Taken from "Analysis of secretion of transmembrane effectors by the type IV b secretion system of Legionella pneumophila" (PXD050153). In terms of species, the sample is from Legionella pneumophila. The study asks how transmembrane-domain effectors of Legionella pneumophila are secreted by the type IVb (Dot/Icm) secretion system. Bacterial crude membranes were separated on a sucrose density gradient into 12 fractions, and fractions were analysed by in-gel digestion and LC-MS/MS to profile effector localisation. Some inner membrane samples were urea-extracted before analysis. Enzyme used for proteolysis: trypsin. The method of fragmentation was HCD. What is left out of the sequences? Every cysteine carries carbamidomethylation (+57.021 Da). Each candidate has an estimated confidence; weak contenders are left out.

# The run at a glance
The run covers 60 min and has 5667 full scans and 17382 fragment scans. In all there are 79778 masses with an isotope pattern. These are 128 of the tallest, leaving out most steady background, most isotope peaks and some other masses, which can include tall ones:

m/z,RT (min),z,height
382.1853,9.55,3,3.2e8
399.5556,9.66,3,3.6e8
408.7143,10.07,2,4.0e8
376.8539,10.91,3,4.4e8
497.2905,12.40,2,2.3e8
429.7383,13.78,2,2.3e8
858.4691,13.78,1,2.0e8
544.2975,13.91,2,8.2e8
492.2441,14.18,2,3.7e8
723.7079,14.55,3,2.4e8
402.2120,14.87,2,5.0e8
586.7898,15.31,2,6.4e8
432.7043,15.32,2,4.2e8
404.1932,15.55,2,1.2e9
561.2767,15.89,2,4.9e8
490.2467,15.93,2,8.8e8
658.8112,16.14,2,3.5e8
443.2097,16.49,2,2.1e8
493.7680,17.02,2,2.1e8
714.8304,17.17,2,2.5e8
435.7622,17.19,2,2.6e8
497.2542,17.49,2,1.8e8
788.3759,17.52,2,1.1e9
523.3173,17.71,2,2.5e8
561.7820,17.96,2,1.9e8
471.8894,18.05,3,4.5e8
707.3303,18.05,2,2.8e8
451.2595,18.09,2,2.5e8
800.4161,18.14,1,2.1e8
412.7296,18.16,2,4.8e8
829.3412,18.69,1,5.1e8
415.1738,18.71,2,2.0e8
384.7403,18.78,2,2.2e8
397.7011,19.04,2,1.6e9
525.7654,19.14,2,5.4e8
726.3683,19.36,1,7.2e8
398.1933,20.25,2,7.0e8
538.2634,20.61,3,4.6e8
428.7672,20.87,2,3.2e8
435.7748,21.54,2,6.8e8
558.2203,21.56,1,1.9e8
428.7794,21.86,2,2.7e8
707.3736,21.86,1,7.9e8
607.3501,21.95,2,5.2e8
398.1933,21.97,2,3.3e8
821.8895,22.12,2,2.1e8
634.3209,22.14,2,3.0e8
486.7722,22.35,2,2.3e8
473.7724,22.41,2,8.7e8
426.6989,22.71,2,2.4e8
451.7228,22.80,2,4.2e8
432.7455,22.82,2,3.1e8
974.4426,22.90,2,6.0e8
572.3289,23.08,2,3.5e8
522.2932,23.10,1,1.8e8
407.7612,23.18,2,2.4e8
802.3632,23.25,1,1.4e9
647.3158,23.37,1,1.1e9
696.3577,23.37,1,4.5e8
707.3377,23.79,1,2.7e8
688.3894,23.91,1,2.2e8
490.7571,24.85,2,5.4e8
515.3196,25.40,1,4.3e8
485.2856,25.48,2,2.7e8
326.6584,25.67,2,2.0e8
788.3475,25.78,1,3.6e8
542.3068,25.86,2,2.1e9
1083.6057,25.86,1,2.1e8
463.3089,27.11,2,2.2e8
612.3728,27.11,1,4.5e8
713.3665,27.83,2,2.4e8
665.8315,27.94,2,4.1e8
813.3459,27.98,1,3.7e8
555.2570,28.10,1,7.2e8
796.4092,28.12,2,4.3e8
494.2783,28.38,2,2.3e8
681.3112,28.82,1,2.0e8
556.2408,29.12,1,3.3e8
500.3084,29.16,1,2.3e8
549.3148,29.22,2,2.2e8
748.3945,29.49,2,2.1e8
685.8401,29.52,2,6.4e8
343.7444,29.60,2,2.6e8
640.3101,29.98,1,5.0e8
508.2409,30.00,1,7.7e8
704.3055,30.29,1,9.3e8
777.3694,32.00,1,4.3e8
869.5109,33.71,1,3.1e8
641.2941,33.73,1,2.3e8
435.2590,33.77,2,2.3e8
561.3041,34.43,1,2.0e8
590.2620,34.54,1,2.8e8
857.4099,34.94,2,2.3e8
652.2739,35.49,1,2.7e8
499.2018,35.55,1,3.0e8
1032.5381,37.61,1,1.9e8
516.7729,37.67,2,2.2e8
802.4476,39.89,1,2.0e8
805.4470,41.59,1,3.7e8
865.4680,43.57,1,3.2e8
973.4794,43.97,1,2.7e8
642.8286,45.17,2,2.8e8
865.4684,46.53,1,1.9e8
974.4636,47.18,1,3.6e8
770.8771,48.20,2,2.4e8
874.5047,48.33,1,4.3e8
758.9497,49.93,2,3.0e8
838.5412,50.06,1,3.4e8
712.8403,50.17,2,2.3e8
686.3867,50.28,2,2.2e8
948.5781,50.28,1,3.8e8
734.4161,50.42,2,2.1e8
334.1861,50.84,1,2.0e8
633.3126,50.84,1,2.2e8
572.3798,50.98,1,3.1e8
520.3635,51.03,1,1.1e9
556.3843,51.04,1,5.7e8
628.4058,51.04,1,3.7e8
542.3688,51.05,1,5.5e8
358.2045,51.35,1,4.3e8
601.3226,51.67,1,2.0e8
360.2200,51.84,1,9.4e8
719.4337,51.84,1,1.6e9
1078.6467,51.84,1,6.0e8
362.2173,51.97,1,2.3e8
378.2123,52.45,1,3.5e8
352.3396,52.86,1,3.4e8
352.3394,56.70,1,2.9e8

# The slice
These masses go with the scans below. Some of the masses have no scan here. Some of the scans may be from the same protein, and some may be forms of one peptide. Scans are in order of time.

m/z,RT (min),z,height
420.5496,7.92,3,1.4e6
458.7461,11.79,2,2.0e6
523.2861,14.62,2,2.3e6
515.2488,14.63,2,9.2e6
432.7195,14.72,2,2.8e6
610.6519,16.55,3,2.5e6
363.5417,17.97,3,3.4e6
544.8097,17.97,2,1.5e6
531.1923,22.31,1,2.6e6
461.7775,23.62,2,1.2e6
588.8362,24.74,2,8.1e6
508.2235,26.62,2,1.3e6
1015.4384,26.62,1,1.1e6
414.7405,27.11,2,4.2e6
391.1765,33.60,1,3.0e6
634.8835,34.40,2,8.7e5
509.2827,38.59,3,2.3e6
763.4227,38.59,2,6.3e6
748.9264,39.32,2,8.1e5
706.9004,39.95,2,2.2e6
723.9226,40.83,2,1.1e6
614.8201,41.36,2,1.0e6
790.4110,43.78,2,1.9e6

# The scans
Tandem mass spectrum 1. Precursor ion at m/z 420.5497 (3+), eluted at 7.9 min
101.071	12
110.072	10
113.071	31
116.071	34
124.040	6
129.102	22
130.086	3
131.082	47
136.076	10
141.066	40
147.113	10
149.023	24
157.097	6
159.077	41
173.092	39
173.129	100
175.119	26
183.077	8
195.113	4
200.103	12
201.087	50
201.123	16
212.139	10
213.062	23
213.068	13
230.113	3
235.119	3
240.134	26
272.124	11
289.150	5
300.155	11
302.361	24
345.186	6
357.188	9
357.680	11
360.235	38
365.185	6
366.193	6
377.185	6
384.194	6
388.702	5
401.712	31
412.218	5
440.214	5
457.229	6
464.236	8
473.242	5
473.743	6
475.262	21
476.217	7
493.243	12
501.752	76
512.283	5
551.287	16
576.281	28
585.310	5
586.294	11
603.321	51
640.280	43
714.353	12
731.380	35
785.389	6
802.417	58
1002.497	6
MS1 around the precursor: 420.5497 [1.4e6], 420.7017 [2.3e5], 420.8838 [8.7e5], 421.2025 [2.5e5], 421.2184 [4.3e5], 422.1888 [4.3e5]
What each peak is: no ion series assigned
Peptide call: none found

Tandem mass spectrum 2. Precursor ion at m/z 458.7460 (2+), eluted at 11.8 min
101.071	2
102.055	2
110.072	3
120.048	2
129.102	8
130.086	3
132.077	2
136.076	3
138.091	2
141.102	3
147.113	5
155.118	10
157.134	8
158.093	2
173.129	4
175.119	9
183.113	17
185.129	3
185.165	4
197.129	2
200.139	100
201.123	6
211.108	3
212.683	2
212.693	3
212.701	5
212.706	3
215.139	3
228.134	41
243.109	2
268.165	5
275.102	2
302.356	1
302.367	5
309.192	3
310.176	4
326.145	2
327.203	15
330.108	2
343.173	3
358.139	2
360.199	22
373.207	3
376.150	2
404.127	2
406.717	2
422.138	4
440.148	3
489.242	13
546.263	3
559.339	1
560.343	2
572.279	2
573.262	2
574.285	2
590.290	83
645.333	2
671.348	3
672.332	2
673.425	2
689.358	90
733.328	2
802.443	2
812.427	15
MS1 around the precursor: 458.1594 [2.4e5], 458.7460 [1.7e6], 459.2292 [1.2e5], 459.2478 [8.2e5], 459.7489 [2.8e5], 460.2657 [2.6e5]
What each peak is:
- y1, 175.119
- y3, 360.199
- y4, 489.242
- y5, 590.290
- y6, 689.358
- y7, 802.443
- b2, 228.134
- b3, 327.203
- y1-NH3, 158.093
- y3-NH3, 343.173
- y5-H2O, 572.279
- y5-NH3, 573.262
- y6-H2O, 671.348
- y6-NH3, 672.332
- b2-NH3, 211.108
- b3-H2O, 309.192
- b3-NH3, 310.176
- a2, 200.139
- internal VT-CO, 173.129
- internal VT-H2O, 183.113
- internal VT, 201.123
- immonium Q, 101.071
- immonium E, 102.055
Peptide call: NLVTEGQR, 0.99
Source protein: Novel lipoprotein homolog (nlpD, Q9S4T2)

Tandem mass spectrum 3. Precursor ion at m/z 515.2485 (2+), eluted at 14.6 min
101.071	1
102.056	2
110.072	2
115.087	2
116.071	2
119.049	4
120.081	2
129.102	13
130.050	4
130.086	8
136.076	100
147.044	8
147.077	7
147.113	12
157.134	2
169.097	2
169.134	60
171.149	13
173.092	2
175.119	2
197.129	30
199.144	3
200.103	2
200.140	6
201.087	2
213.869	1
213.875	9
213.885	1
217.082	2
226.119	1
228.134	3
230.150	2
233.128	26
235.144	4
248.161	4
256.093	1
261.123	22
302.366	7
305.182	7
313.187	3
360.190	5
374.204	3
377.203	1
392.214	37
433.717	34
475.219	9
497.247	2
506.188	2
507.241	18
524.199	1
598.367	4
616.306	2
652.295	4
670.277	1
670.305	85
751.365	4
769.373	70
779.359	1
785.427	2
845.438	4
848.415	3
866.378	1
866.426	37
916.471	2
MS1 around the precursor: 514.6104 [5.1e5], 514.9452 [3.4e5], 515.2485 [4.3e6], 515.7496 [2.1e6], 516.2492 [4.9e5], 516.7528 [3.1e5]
What each peak is:
- y1, 147.113
- y2, 248.161
- y3, 305.182
- y4, 392.214
- y5, 507.241
- y6, 670.305
- y7, 769.373
- y8, 866.426
- y8^2, 433.717
- b2, 261.123
- b3, 360.190
- y1-H2O, 129.102
- y1-NH3, 130.086
- y2-H2O, 230.150
- y4-H2O, 374.204
- y6-H2O, 652.295
- y7-H2O, 751.365
- y8-H2O, 848.415
- a2, 233.128
- internal PV-CO, 169.134
- internal PV, 197.129
- internal PVYD, 475.219
- immonium Y, 136.076
Peptide call: YPVYDSGTK, 0.99
Source protein: Metal ion transporter (yfjD, A0A378K5L3)

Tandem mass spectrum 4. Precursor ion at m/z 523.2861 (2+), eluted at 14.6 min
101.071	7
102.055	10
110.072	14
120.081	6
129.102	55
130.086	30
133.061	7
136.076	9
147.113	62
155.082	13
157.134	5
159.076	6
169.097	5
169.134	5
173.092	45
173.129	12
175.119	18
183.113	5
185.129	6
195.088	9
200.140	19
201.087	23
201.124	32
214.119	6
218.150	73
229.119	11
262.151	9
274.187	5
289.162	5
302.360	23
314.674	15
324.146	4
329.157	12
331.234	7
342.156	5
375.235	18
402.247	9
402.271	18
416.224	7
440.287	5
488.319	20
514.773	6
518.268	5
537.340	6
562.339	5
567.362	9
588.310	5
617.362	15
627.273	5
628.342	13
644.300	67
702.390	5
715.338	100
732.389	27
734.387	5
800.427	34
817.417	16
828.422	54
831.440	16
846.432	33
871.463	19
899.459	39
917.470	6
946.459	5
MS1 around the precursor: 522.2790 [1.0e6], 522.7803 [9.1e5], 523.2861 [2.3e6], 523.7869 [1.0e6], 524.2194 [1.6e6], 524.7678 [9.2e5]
What each peak is:
- y1, 147.113
- y2, 218.150
- y3, 331.234
- y4, 402.271
- b3, 329.157
- b6, 644.300
- b7, 715.338
- b8, 828.422
- b9, 899.459
- y1-H2O, 129.102
- y1-NH3, 130.086
- y2-H2O, 200.140
- y2-NH3, 201.124
- b6-NH3, 627.273
- a8, 800.427
- a9, 871.463
- prec-NH3^2, 514.773
- internal AI-CO, 157.134
- internal AI, 185.129
- internal LD, 229.119
Peptide call: RGDSLDAIAK, 0.95
Source protein: LysM peptidoglycan-binding domain-containing protein (JBJ86_02200, A0AAN5PEJ2)

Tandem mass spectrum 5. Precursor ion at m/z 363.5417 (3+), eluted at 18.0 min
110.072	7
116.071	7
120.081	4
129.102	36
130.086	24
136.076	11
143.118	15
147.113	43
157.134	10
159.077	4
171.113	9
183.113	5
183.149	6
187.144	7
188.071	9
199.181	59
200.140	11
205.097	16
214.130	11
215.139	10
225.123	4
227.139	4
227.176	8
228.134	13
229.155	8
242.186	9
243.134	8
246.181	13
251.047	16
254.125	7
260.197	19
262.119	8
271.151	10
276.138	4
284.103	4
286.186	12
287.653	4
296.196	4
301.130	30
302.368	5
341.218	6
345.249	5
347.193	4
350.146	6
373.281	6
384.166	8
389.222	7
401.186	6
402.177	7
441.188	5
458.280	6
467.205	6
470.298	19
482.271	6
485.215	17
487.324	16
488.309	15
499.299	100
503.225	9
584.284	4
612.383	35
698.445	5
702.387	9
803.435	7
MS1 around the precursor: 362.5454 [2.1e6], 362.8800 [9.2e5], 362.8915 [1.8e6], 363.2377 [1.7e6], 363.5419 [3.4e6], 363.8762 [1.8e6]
What each peak is:
- y1, 147.113
- y2, 260.197
- y3, 373.281
- y3^2, 187.144
- y4, 487.324
- b2, 301.130
- b3, 402.177
- b4, 503.225
- y1-H2O, 129.102
- y1-NH3, 130.086
- y2-H2O, 242.186
- y4-NH3, 470.298
- b3-H2O, 384.166
- b4-H2O, 485.215
- b5-H2O, 584.284
- internal NLI, 341.218
- immonium H, 110.072
- immonium Y, 136.076
Peptide call: YHTTVNLIK, 0.99
Source protein: LysM peptidoglycan-binding domain-containing protein (JBJ86_02200, A0AAN5PEJ2)

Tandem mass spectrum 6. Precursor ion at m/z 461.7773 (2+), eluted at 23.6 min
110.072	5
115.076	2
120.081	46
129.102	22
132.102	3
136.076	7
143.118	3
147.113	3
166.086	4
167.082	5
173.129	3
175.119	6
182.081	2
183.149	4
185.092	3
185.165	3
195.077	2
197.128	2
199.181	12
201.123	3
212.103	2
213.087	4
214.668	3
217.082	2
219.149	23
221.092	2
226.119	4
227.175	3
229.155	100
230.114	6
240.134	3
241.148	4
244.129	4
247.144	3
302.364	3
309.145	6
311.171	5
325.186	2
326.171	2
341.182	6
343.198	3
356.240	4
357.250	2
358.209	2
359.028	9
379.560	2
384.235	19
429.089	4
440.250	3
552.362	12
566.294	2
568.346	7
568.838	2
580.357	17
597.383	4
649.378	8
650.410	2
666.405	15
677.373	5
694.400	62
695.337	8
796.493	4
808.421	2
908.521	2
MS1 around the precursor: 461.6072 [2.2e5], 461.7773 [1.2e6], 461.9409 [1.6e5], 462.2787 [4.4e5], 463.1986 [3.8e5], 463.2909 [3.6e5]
What each peak is:
- y1, 132.102
- y2, 229.155
- y3, 343.198
- b4, 384.235
- b5^2, 241.148
- b6, 580.357
- b7, 694.400
- y3-H2O, 325.186
- y3-NH3, 326.171
- b7-NH3, 677.373
- a4, 356.240
- a6, 552.362
- a7, 666.405
- internal VP, 197.128
- internal NP, 212.103
- internal PVN, 311.171
Peptide call: RAGVPVNPL, 0.99
Source protein: Novel lipoprotein homolog (nlpD, Q9S4T2)

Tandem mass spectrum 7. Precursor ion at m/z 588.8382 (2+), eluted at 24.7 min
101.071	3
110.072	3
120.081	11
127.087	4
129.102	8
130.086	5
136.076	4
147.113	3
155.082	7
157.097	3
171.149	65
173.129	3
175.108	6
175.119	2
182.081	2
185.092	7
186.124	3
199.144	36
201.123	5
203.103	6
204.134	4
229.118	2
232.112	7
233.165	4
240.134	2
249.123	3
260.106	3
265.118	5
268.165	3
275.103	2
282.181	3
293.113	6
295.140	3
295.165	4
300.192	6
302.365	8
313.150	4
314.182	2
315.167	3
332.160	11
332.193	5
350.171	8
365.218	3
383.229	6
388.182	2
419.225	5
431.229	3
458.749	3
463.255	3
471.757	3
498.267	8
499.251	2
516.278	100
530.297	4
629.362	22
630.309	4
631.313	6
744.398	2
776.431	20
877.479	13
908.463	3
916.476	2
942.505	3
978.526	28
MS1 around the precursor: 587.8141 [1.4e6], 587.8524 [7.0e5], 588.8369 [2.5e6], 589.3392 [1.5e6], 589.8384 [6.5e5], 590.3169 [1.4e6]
What each peak is:
- y1, 147.113
- y2, 204.134
- y3, 332.193
- y4, 419.225
- y5, 516.278
- y6, 629.362
- y7, 776.431
- y8, 877.479
- y9, 978.526
- b2, 199.144
- b3, 300.192
- y1-H2O, 129.102
- y1-NH3, 130.086
- y2-H2O, 186.124
- y3-H2O, 314.182
- y3-NH3, 315.167
- y5-H2O, 498.267
- y5-NH3, 499.251
- b3-H2O, 282.181
- b4-H2O, 383.229
- b5-H2O, 530.297
- a2, 171.149
- internal PS-CO, 157.097
- internal VT-CO, 173.129
- internal TT-CO, 175.108
- internal PS, 185.092
- internal VT, 201.123
- internal TT, 203.103
- internal TF, 249.123
- internal PSQ-H2O, 295.140
- internal PSQ, 313.150
- internal TTF-H2O, 332.160
- internal TTF, 350.171
- internal TTFI, 463.255
- immonium Q, 101.071
- immonium F, 120.081
Peptide call: VVTTFIPSQGK, 0.99
Source protein: Novel lipoprotein homolog (nlpD, Q9S4T2)

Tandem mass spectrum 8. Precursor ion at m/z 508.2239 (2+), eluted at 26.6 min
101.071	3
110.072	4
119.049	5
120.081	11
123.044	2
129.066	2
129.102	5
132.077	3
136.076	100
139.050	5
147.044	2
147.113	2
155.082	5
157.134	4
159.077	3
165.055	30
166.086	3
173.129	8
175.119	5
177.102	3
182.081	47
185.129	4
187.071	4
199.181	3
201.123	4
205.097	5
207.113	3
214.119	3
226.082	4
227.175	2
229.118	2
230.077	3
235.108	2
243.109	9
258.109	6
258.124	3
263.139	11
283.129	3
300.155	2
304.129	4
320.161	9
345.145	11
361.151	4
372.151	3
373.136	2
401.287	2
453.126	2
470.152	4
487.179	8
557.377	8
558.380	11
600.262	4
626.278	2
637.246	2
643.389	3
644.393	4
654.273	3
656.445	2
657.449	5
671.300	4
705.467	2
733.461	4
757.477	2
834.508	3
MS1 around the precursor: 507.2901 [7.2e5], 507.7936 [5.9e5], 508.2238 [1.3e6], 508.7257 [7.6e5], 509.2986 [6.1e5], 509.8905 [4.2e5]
What each peak is:
- y1, 182.081
- y2, 345.145
- b2, 243.109
- b3, 372.151
- b4, 487.179
- b5, 600.262
- b6, 671.300
- y5-H2O, 626.278
- b2-NH3, 226.082
- b4-NH3, 470.152
- b6-NH3, 654.273
- internal LA-CO, 157.134
- internal LA, 185.129
- internal DL-CO, 201.123
- internal AY-CO, 207.113
- internal DL, 229.118
- internal AY, 235.108
- internal QE, 258.109
- internal DLA, 300.155
- internal QED, 373.136
- immonium Q, 101.071
- immonium Y, 136.076
Peptide call: NQEDLAYY, 0.99
Source protein: Secreted endonuclease (JBJ86_02265, Q9S4T4)

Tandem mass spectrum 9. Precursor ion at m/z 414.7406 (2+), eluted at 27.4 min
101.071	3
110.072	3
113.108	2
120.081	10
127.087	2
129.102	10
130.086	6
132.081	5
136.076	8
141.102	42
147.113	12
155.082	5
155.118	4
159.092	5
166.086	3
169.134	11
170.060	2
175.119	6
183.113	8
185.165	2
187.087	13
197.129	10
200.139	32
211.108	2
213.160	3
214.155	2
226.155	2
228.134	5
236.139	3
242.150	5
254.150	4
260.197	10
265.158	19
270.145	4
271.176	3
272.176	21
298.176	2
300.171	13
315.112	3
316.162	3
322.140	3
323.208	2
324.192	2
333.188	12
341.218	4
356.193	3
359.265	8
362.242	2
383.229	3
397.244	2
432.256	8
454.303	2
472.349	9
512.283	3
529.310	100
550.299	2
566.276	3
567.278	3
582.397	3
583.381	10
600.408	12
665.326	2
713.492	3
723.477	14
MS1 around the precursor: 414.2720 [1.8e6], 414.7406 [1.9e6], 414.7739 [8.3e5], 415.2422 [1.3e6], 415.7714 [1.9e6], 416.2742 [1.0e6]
What each peak is:
- y1, 175.119
- y3, 333.188
- y4, 432.256
- y5, 529.310
- y5^2, 265.158
- b2, 300.171
- y3-NH3, 316.162
- y5-NH3, 512.283
- a2, 272.176
- internal PVT, 298.176
- immonium W, 159.092
Peptide call: LWPVTGR, 0.90
Source protein: Novel lipoprotein homolog (nlpD, Q9S4T2)

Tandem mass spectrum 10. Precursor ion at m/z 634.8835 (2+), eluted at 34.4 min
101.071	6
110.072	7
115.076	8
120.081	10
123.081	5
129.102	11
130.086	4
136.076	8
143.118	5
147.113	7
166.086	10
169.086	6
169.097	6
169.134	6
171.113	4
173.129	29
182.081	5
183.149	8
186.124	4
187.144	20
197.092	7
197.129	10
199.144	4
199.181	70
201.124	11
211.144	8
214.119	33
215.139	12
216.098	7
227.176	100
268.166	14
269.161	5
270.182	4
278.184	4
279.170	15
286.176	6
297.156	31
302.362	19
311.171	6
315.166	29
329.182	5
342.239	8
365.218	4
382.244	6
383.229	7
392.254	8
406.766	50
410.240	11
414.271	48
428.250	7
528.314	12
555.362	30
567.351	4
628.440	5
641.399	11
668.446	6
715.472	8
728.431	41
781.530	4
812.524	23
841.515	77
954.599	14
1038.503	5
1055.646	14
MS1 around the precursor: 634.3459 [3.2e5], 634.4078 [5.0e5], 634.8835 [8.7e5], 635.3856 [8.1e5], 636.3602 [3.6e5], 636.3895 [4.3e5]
What each peak is:
- y1, 147.113
- y4, 414.271
- y5, 528.314
- y6, 641.399
- y7, 728.431
- y8, 841.515
- y9, 954.599
- y10, 1055.646
- b2, 214.119
- b3, 315.166
- b4, 428.250
- y1-H2O, 129.102
- y1-NH3, 130.086
- b2-NH3, 197.092
- b3-H2O, 297.156
- b4-H2O, 410.240
- a2, 186.124
- internal PGL, 268.166
- internal NTI-H2O, 311.171
- internal NTI, 329.182
Peptide call: VNTIISLNPGLK, 0.99
Source protein: LysM peptidoglycan-binding domain-containing protein (JBJ86_02200, A0AAN5PEJ2)

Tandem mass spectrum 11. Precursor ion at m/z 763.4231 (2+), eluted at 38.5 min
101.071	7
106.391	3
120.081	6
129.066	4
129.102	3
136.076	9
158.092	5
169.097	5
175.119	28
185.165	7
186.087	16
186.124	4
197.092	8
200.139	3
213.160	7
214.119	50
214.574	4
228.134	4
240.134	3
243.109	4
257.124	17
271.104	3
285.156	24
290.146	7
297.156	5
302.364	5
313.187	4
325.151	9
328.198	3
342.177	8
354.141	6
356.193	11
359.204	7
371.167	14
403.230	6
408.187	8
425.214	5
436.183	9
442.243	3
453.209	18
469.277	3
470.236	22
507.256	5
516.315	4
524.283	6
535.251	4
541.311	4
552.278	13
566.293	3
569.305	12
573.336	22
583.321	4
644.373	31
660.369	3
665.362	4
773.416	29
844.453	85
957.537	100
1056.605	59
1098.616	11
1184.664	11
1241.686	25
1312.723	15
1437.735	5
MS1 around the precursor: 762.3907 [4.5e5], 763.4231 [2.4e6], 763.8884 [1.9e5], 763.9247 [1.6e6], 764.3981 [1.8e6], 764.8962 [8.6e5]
What each peak is:
- y1, 175.119
- y2, 290.146
- y3, 403.230
- y4, 516.315
- y5, 573.336
- y6, 644.373
- y7, 773.416
- y8, 844.453
- y9, 957.537
- y10, 1056.605
- y11, 1184.664
- y12, 1241.686
- y13, 1312.723
- b2, 214.119
- b3, 285.156
- b4, 342.177
- b5, 470.236
- b6, 569.305
- y1-NH3, 158.092
- b2-NH3, 197.092
- b4-NH3, 325.151
- b5-NH3, 453.209
- b6-NH3, 552.278
- b7-NH3, 665.362
- a2, 186.124
- a5, 442.243
- a6, 541.311
- internal AG, 129.066
- internal VI-CO, 185.165
- internal NA, 186.087
- internal QV-CO, 200.139
- internal VI, 213.160
- internal QV, 228.134
- internal NAG, 243.109
- internal AGQ, 257.124
- internal AGQV, 356.193
- internal NAGQ, 371.167
- immonium Q, 101.071
Peptide call: VNAGQVIAEAGLIDR, 0.99
Source protein: Novel lipoprotein homolog (nlpD, Q9S4T2)

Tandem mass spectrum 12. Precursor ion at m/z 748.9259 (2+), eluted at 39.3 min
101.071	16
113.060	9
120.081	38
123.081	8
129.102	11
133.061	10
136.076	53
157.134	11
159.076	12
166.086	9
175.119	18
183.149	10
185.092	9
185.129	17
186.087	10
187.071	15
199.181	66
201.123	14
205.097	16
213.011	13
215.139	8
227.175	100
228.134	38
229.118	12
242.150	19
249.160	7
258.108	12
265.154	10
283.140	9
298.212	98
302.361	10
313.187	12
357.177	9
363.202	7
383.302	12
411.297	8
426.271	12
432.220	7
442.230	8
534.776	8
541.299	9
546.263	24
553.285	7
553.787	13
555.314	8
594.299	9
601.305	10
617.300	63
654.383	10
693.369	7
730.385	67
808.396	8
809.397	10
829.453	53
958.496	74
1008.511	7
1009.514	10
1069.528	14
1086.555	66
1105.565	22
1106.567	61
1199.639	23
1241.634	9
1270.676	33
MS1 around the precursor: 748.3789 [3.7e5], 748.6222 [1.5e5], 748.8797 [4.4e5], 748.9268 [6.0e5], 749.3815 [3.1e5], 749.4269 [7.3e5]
What each peak is:
- y1, 175.119
- y3, 432.220
- y4, 546.263
- y5, 617.300
- y6, 730.385
- y7, 829.453
- y8, 958.496
- y9, 1086.555
- y10, 1199.639
- y11, 1270.676
- b2, 227.175
- b3, 298.212
- b4, 411.297
- y9-NH3, 1069.528
- y9-H2O^2, 534.776
- a2, 199.181
- a4, 383.302
- internal LA-CO, 157.134
- internal LA, 185.129
- internal AN, 186.087
- internal EV-CO, 201.123
- internal EV, 229.118
- internal LQ, 242.150
- internal QE, 258.108
- internal ALQ, 313.187
- internal QEV, 357.177
- internal LALQ, 426.271
- internal ALQE, 442.230
- immonium Q, 101.071
Peptide call: ILALQEVIANQQ[Deamidated]R, 0.60 / ILALQEVIANQ[Deamidated]QR, 0.40
Source protein: Secreted endonuclease (JBJ86_02265, Q9S4T4)

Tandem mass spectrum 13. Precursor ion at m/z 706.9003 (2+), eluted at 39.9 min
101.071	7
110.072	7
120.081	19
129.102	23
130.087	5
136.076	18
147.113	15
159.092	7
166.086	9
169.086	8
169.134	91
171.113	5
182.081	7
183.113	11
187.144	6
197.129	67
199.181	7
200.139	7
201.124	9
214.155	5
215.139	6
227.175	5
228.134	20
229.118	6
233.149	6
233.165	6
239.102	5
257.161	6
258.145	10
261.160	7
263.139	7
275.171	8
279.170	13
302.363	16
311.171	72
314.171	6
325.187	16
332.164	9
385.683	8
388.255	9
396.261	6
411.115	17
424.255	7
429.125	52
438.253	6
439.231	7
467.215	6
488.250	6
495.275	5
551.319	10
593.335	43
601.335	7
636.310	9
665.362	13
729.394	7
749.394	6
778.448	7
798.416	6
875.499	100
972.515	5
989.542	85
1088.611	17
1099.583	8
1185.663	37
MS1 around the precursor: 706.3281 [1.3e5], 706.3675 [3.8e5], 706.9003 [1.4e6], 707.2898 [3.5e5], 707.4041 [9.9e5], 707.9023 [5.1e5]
What each peak is:
- y1, 147.113
- y2, 275.171
- y3, 388.255
- y4, 551.319
- y5, 665.362
- y6, 778.448
- y7, 875.499
- y7^2, 438.253
- y8, 989.542
- y8^2, 495.275
- y9, 1088.611
- y10, 1185.663
- y10^2, 593.335
- b3, 228.134
- b4, 325.187
- b5, 424.255
- y1-H2O, 129.102
- y1-NH3, 130.087
- y2-H2O, 257.161
- y2-NH3, 258.145
- y8-NH3, 972.515
- a2, 101.071
- a3, 200.139
- a5, 396.261
- internal VP-CO, 169.134
- internal VP, 197.129
- internal PVN, 311.171
- internal NPLN, 439.231
- internal PLNY, 488.250
- internal PLNYL, 601.335
- internal PLNYLQ, 729.394
- immonium Y, 136.076
Peptide call: AGVPVNPLNYLQK, 0.99
Source protein: Novel lipoprotein homolog (nlpD, Q9S4T2)

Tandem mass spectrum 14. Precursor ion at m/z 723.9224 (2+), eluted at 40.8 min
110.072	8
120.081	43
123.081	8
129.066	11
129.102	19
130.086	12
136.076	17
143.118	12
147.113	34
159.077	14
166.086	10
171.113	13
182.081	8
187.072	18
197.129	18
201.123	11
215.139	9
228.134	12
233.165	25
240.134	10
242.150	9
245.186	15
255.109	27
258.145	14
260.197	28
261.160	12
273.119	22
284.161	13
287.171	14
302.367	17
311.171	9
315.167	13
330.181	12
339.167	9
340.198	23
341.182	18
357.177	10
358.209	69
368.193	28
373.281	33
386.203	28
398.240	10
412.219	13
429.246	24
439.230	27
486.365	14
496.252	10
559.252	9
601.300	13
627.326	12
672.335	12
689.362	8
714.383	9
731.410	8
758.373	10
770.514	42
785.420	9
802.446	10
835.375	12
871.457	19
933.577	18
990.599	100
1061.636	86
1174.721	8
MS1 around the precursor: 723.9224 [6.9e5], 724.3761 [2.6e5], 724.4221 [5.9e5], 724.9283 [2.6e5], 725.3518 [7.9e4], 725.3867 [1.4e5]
What each peak is:
- y1, 147.113
- y2, 260.197
- y3, 373.281
- y4, 486.365
- y7, 770.514
- y8, 933.577
- y9, 990.599
- y10, 1061.636
- y11, 1174.721
- b2, 129.066
- b4, 273.119
- b5, 386.203
- y1-H2O, 129.102
- y1-NH3, 130.086
- b4-H2O, 255.109
- b5-H2O, 368.193
- b6-H2O, 439.230
- b7-H2O, 496.252
- a5, 358.209
- internal GL-CO, 143.118
- internal GL, 171.113
- internal NL, 228.134
- internal SGL-H2O, 240.134
- internal GLA, 242.150
- internal SGL, 258.145
- internal GSGL, 315.167
- internal GNLI, 398.240
- immonium Y, 136.076
Peptide call: AGSGLAGYGNLIIIK, 0.99
Source protein: Novel lipoprotein homolog (nlpD, Q9S4T2)

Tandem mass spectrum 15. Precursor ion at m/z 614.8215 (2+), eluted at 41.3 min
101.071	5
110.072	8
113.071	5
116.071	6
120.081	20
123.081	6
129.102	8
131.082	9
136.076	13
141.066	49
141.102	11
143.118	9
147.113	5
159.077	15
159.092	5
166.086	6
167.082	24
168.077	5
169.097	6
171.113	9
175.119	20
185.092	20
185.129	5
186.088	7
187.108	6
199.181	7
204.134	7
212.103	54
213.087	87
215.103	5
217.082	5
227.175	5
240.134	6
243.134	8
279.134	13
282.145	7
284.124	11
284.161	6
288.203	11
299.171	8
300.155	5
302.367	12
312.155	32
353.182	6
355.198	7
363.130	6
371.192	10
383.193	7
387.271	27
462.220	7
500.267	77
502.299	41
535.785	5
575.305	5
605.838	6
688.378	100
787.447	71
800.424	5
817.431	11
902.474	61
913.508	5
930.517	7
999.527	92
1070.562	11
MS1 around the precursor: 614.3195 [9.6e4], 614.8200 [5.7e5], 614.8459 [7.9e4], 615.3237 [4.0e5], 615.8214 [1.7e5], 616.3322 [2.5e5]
What each peak is:
- y1, 175.119
- y2, 288.203
- y3, 387.271
- y4, 502.299
- y5, 688.378
- y6, 787.447
- y7, 902.474
- y8, 999.527
- y8^2, 500.267
- y9, 1070.562
- y9^2, 535.785
- b2, 159.077
- b2-H2O, 141.066
- b3-H2O, 212.103
- a2, 131.082
- internal AP-CO, 141.102
- internal AP, 169.097
- internal PD-CO, 185.092
- internal DV-CO, 187.108
- internal PD, 213.087
- internal DV, 215.103
- internal APD, 284.124
- internal PDV, 312.155
- internal APDV, 383.193
- immonium W, 159.092
Peptide call: GTAPDVWDVLR, 0.99
Source protein: LysM peptidoglycan-binding domain-containing protein (JBJ86_02200, A0AAN5PEJ2)

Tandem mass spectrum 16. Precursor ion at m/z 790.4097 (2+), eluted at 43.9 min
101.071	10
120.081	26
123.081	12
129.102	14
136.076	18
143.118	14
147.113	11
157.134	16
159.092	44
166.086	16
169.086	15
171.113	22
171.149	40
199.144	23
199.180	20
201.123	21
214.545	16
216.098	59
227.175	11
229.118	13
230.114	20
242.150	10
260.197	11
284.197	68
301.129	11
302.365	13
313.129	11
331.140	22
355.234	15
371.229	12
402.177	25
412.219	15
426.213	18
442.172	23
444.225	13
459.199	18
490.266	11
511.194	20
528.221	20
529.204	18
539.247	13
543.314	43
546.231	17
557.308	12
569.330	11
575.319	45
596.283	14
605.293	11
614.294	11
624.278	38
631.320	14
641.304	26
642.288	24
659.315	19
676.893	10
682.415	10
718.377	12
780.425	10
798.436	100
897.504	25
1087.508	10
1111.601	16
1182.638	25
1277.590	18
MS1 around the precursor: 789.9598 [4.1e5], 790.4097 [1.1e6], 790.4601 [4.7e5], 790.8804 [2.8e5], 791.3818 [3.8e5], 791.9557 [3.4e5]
What each peak is: no ion series assigned
Peptide call: no reliable match

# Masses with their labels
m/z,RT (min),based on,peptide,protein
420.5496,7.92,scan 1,unknown,-
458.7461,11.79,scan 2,NLVTEGQR,nlpD
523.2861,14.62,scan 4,RGDSLDAIAK,LysM peptidoglycan-binding domain-containing protein (A0AAN5PEJ2)
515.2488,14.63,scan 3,YPVYDSGTK,yfjD
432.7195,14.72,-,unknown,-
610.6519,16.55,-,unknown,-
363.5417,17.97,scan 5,YHTTVNLIK,LysM peptidoglycan-binding domain-containing protein (A0AAN5PEJ2)
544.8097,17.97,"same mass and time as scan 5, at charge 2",YHTTVNLIK,LysM peptidoglycan-binding domain-containing protein (A0AAN5PEJ2)
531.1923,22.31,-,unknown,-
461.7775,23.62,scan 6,RAGVPVNPL,nlpD
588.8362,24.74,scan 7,VVTTFIPSQGK,nlpD
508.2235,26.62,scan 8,NQEDLAYY,Secreted endonuclease (Q9S4T4)
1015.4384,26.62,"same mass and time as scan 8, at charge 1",NQEDLAYY,Secreted endonuclease (Q9S4T4)
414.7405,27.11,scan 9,LWPVTGR,nlpD
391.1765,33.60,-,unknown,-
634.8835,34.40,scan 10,VNTIISLNPGLK,LysM peptidoglycan-binding domain-containing protein (A0AAN5PEJ2)
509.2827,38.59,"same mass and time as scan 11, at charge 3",VNAGQVIAEAGLIDR,nlpD
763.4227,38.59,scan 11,VNAGQVIAEAGLIDR,nlpD
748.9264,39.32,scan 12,ILALQEVIANQQ[Deamidated]R (site uncertain),Secreted endonuclease (Q9S4T4)
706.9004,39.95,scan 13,AGVPVNPLNYLQK,nlpD
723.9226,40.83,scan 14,AGSGLAGYGNLIIIK,nlpD
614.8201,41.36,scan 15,GTAPDVWDVLR,LysM peptidoglycan-binding domain-containing protein (A0AAN5PEJ2)
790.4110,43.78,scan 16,unknown,-

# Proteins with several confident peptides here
- Scans 2, 6, 7, 9, 11, 13 and 14: 7 peptides of Novel lipoprotein homolog (nlpD, Q9S4T2). These scans cover residues 130-147, 171-185, 200-222 and 233-246 of its 247 residues.
- Scans 4, 5, 10 and 15: 4 peptides of LysM peptidoglycan-binding domain-containing protein (JBJ86_02200, A0AAN5PEJ2). These scans cover residues 28-38, 312-321, 323-331 and 454-465 of its 479 residues.
- Scans 8 and 12: 2 peptides of Secreted endonuclease (JBJ86_02265, Q9S4T4). These scans cover residues 78-90 and 108-115 of its 127 residues.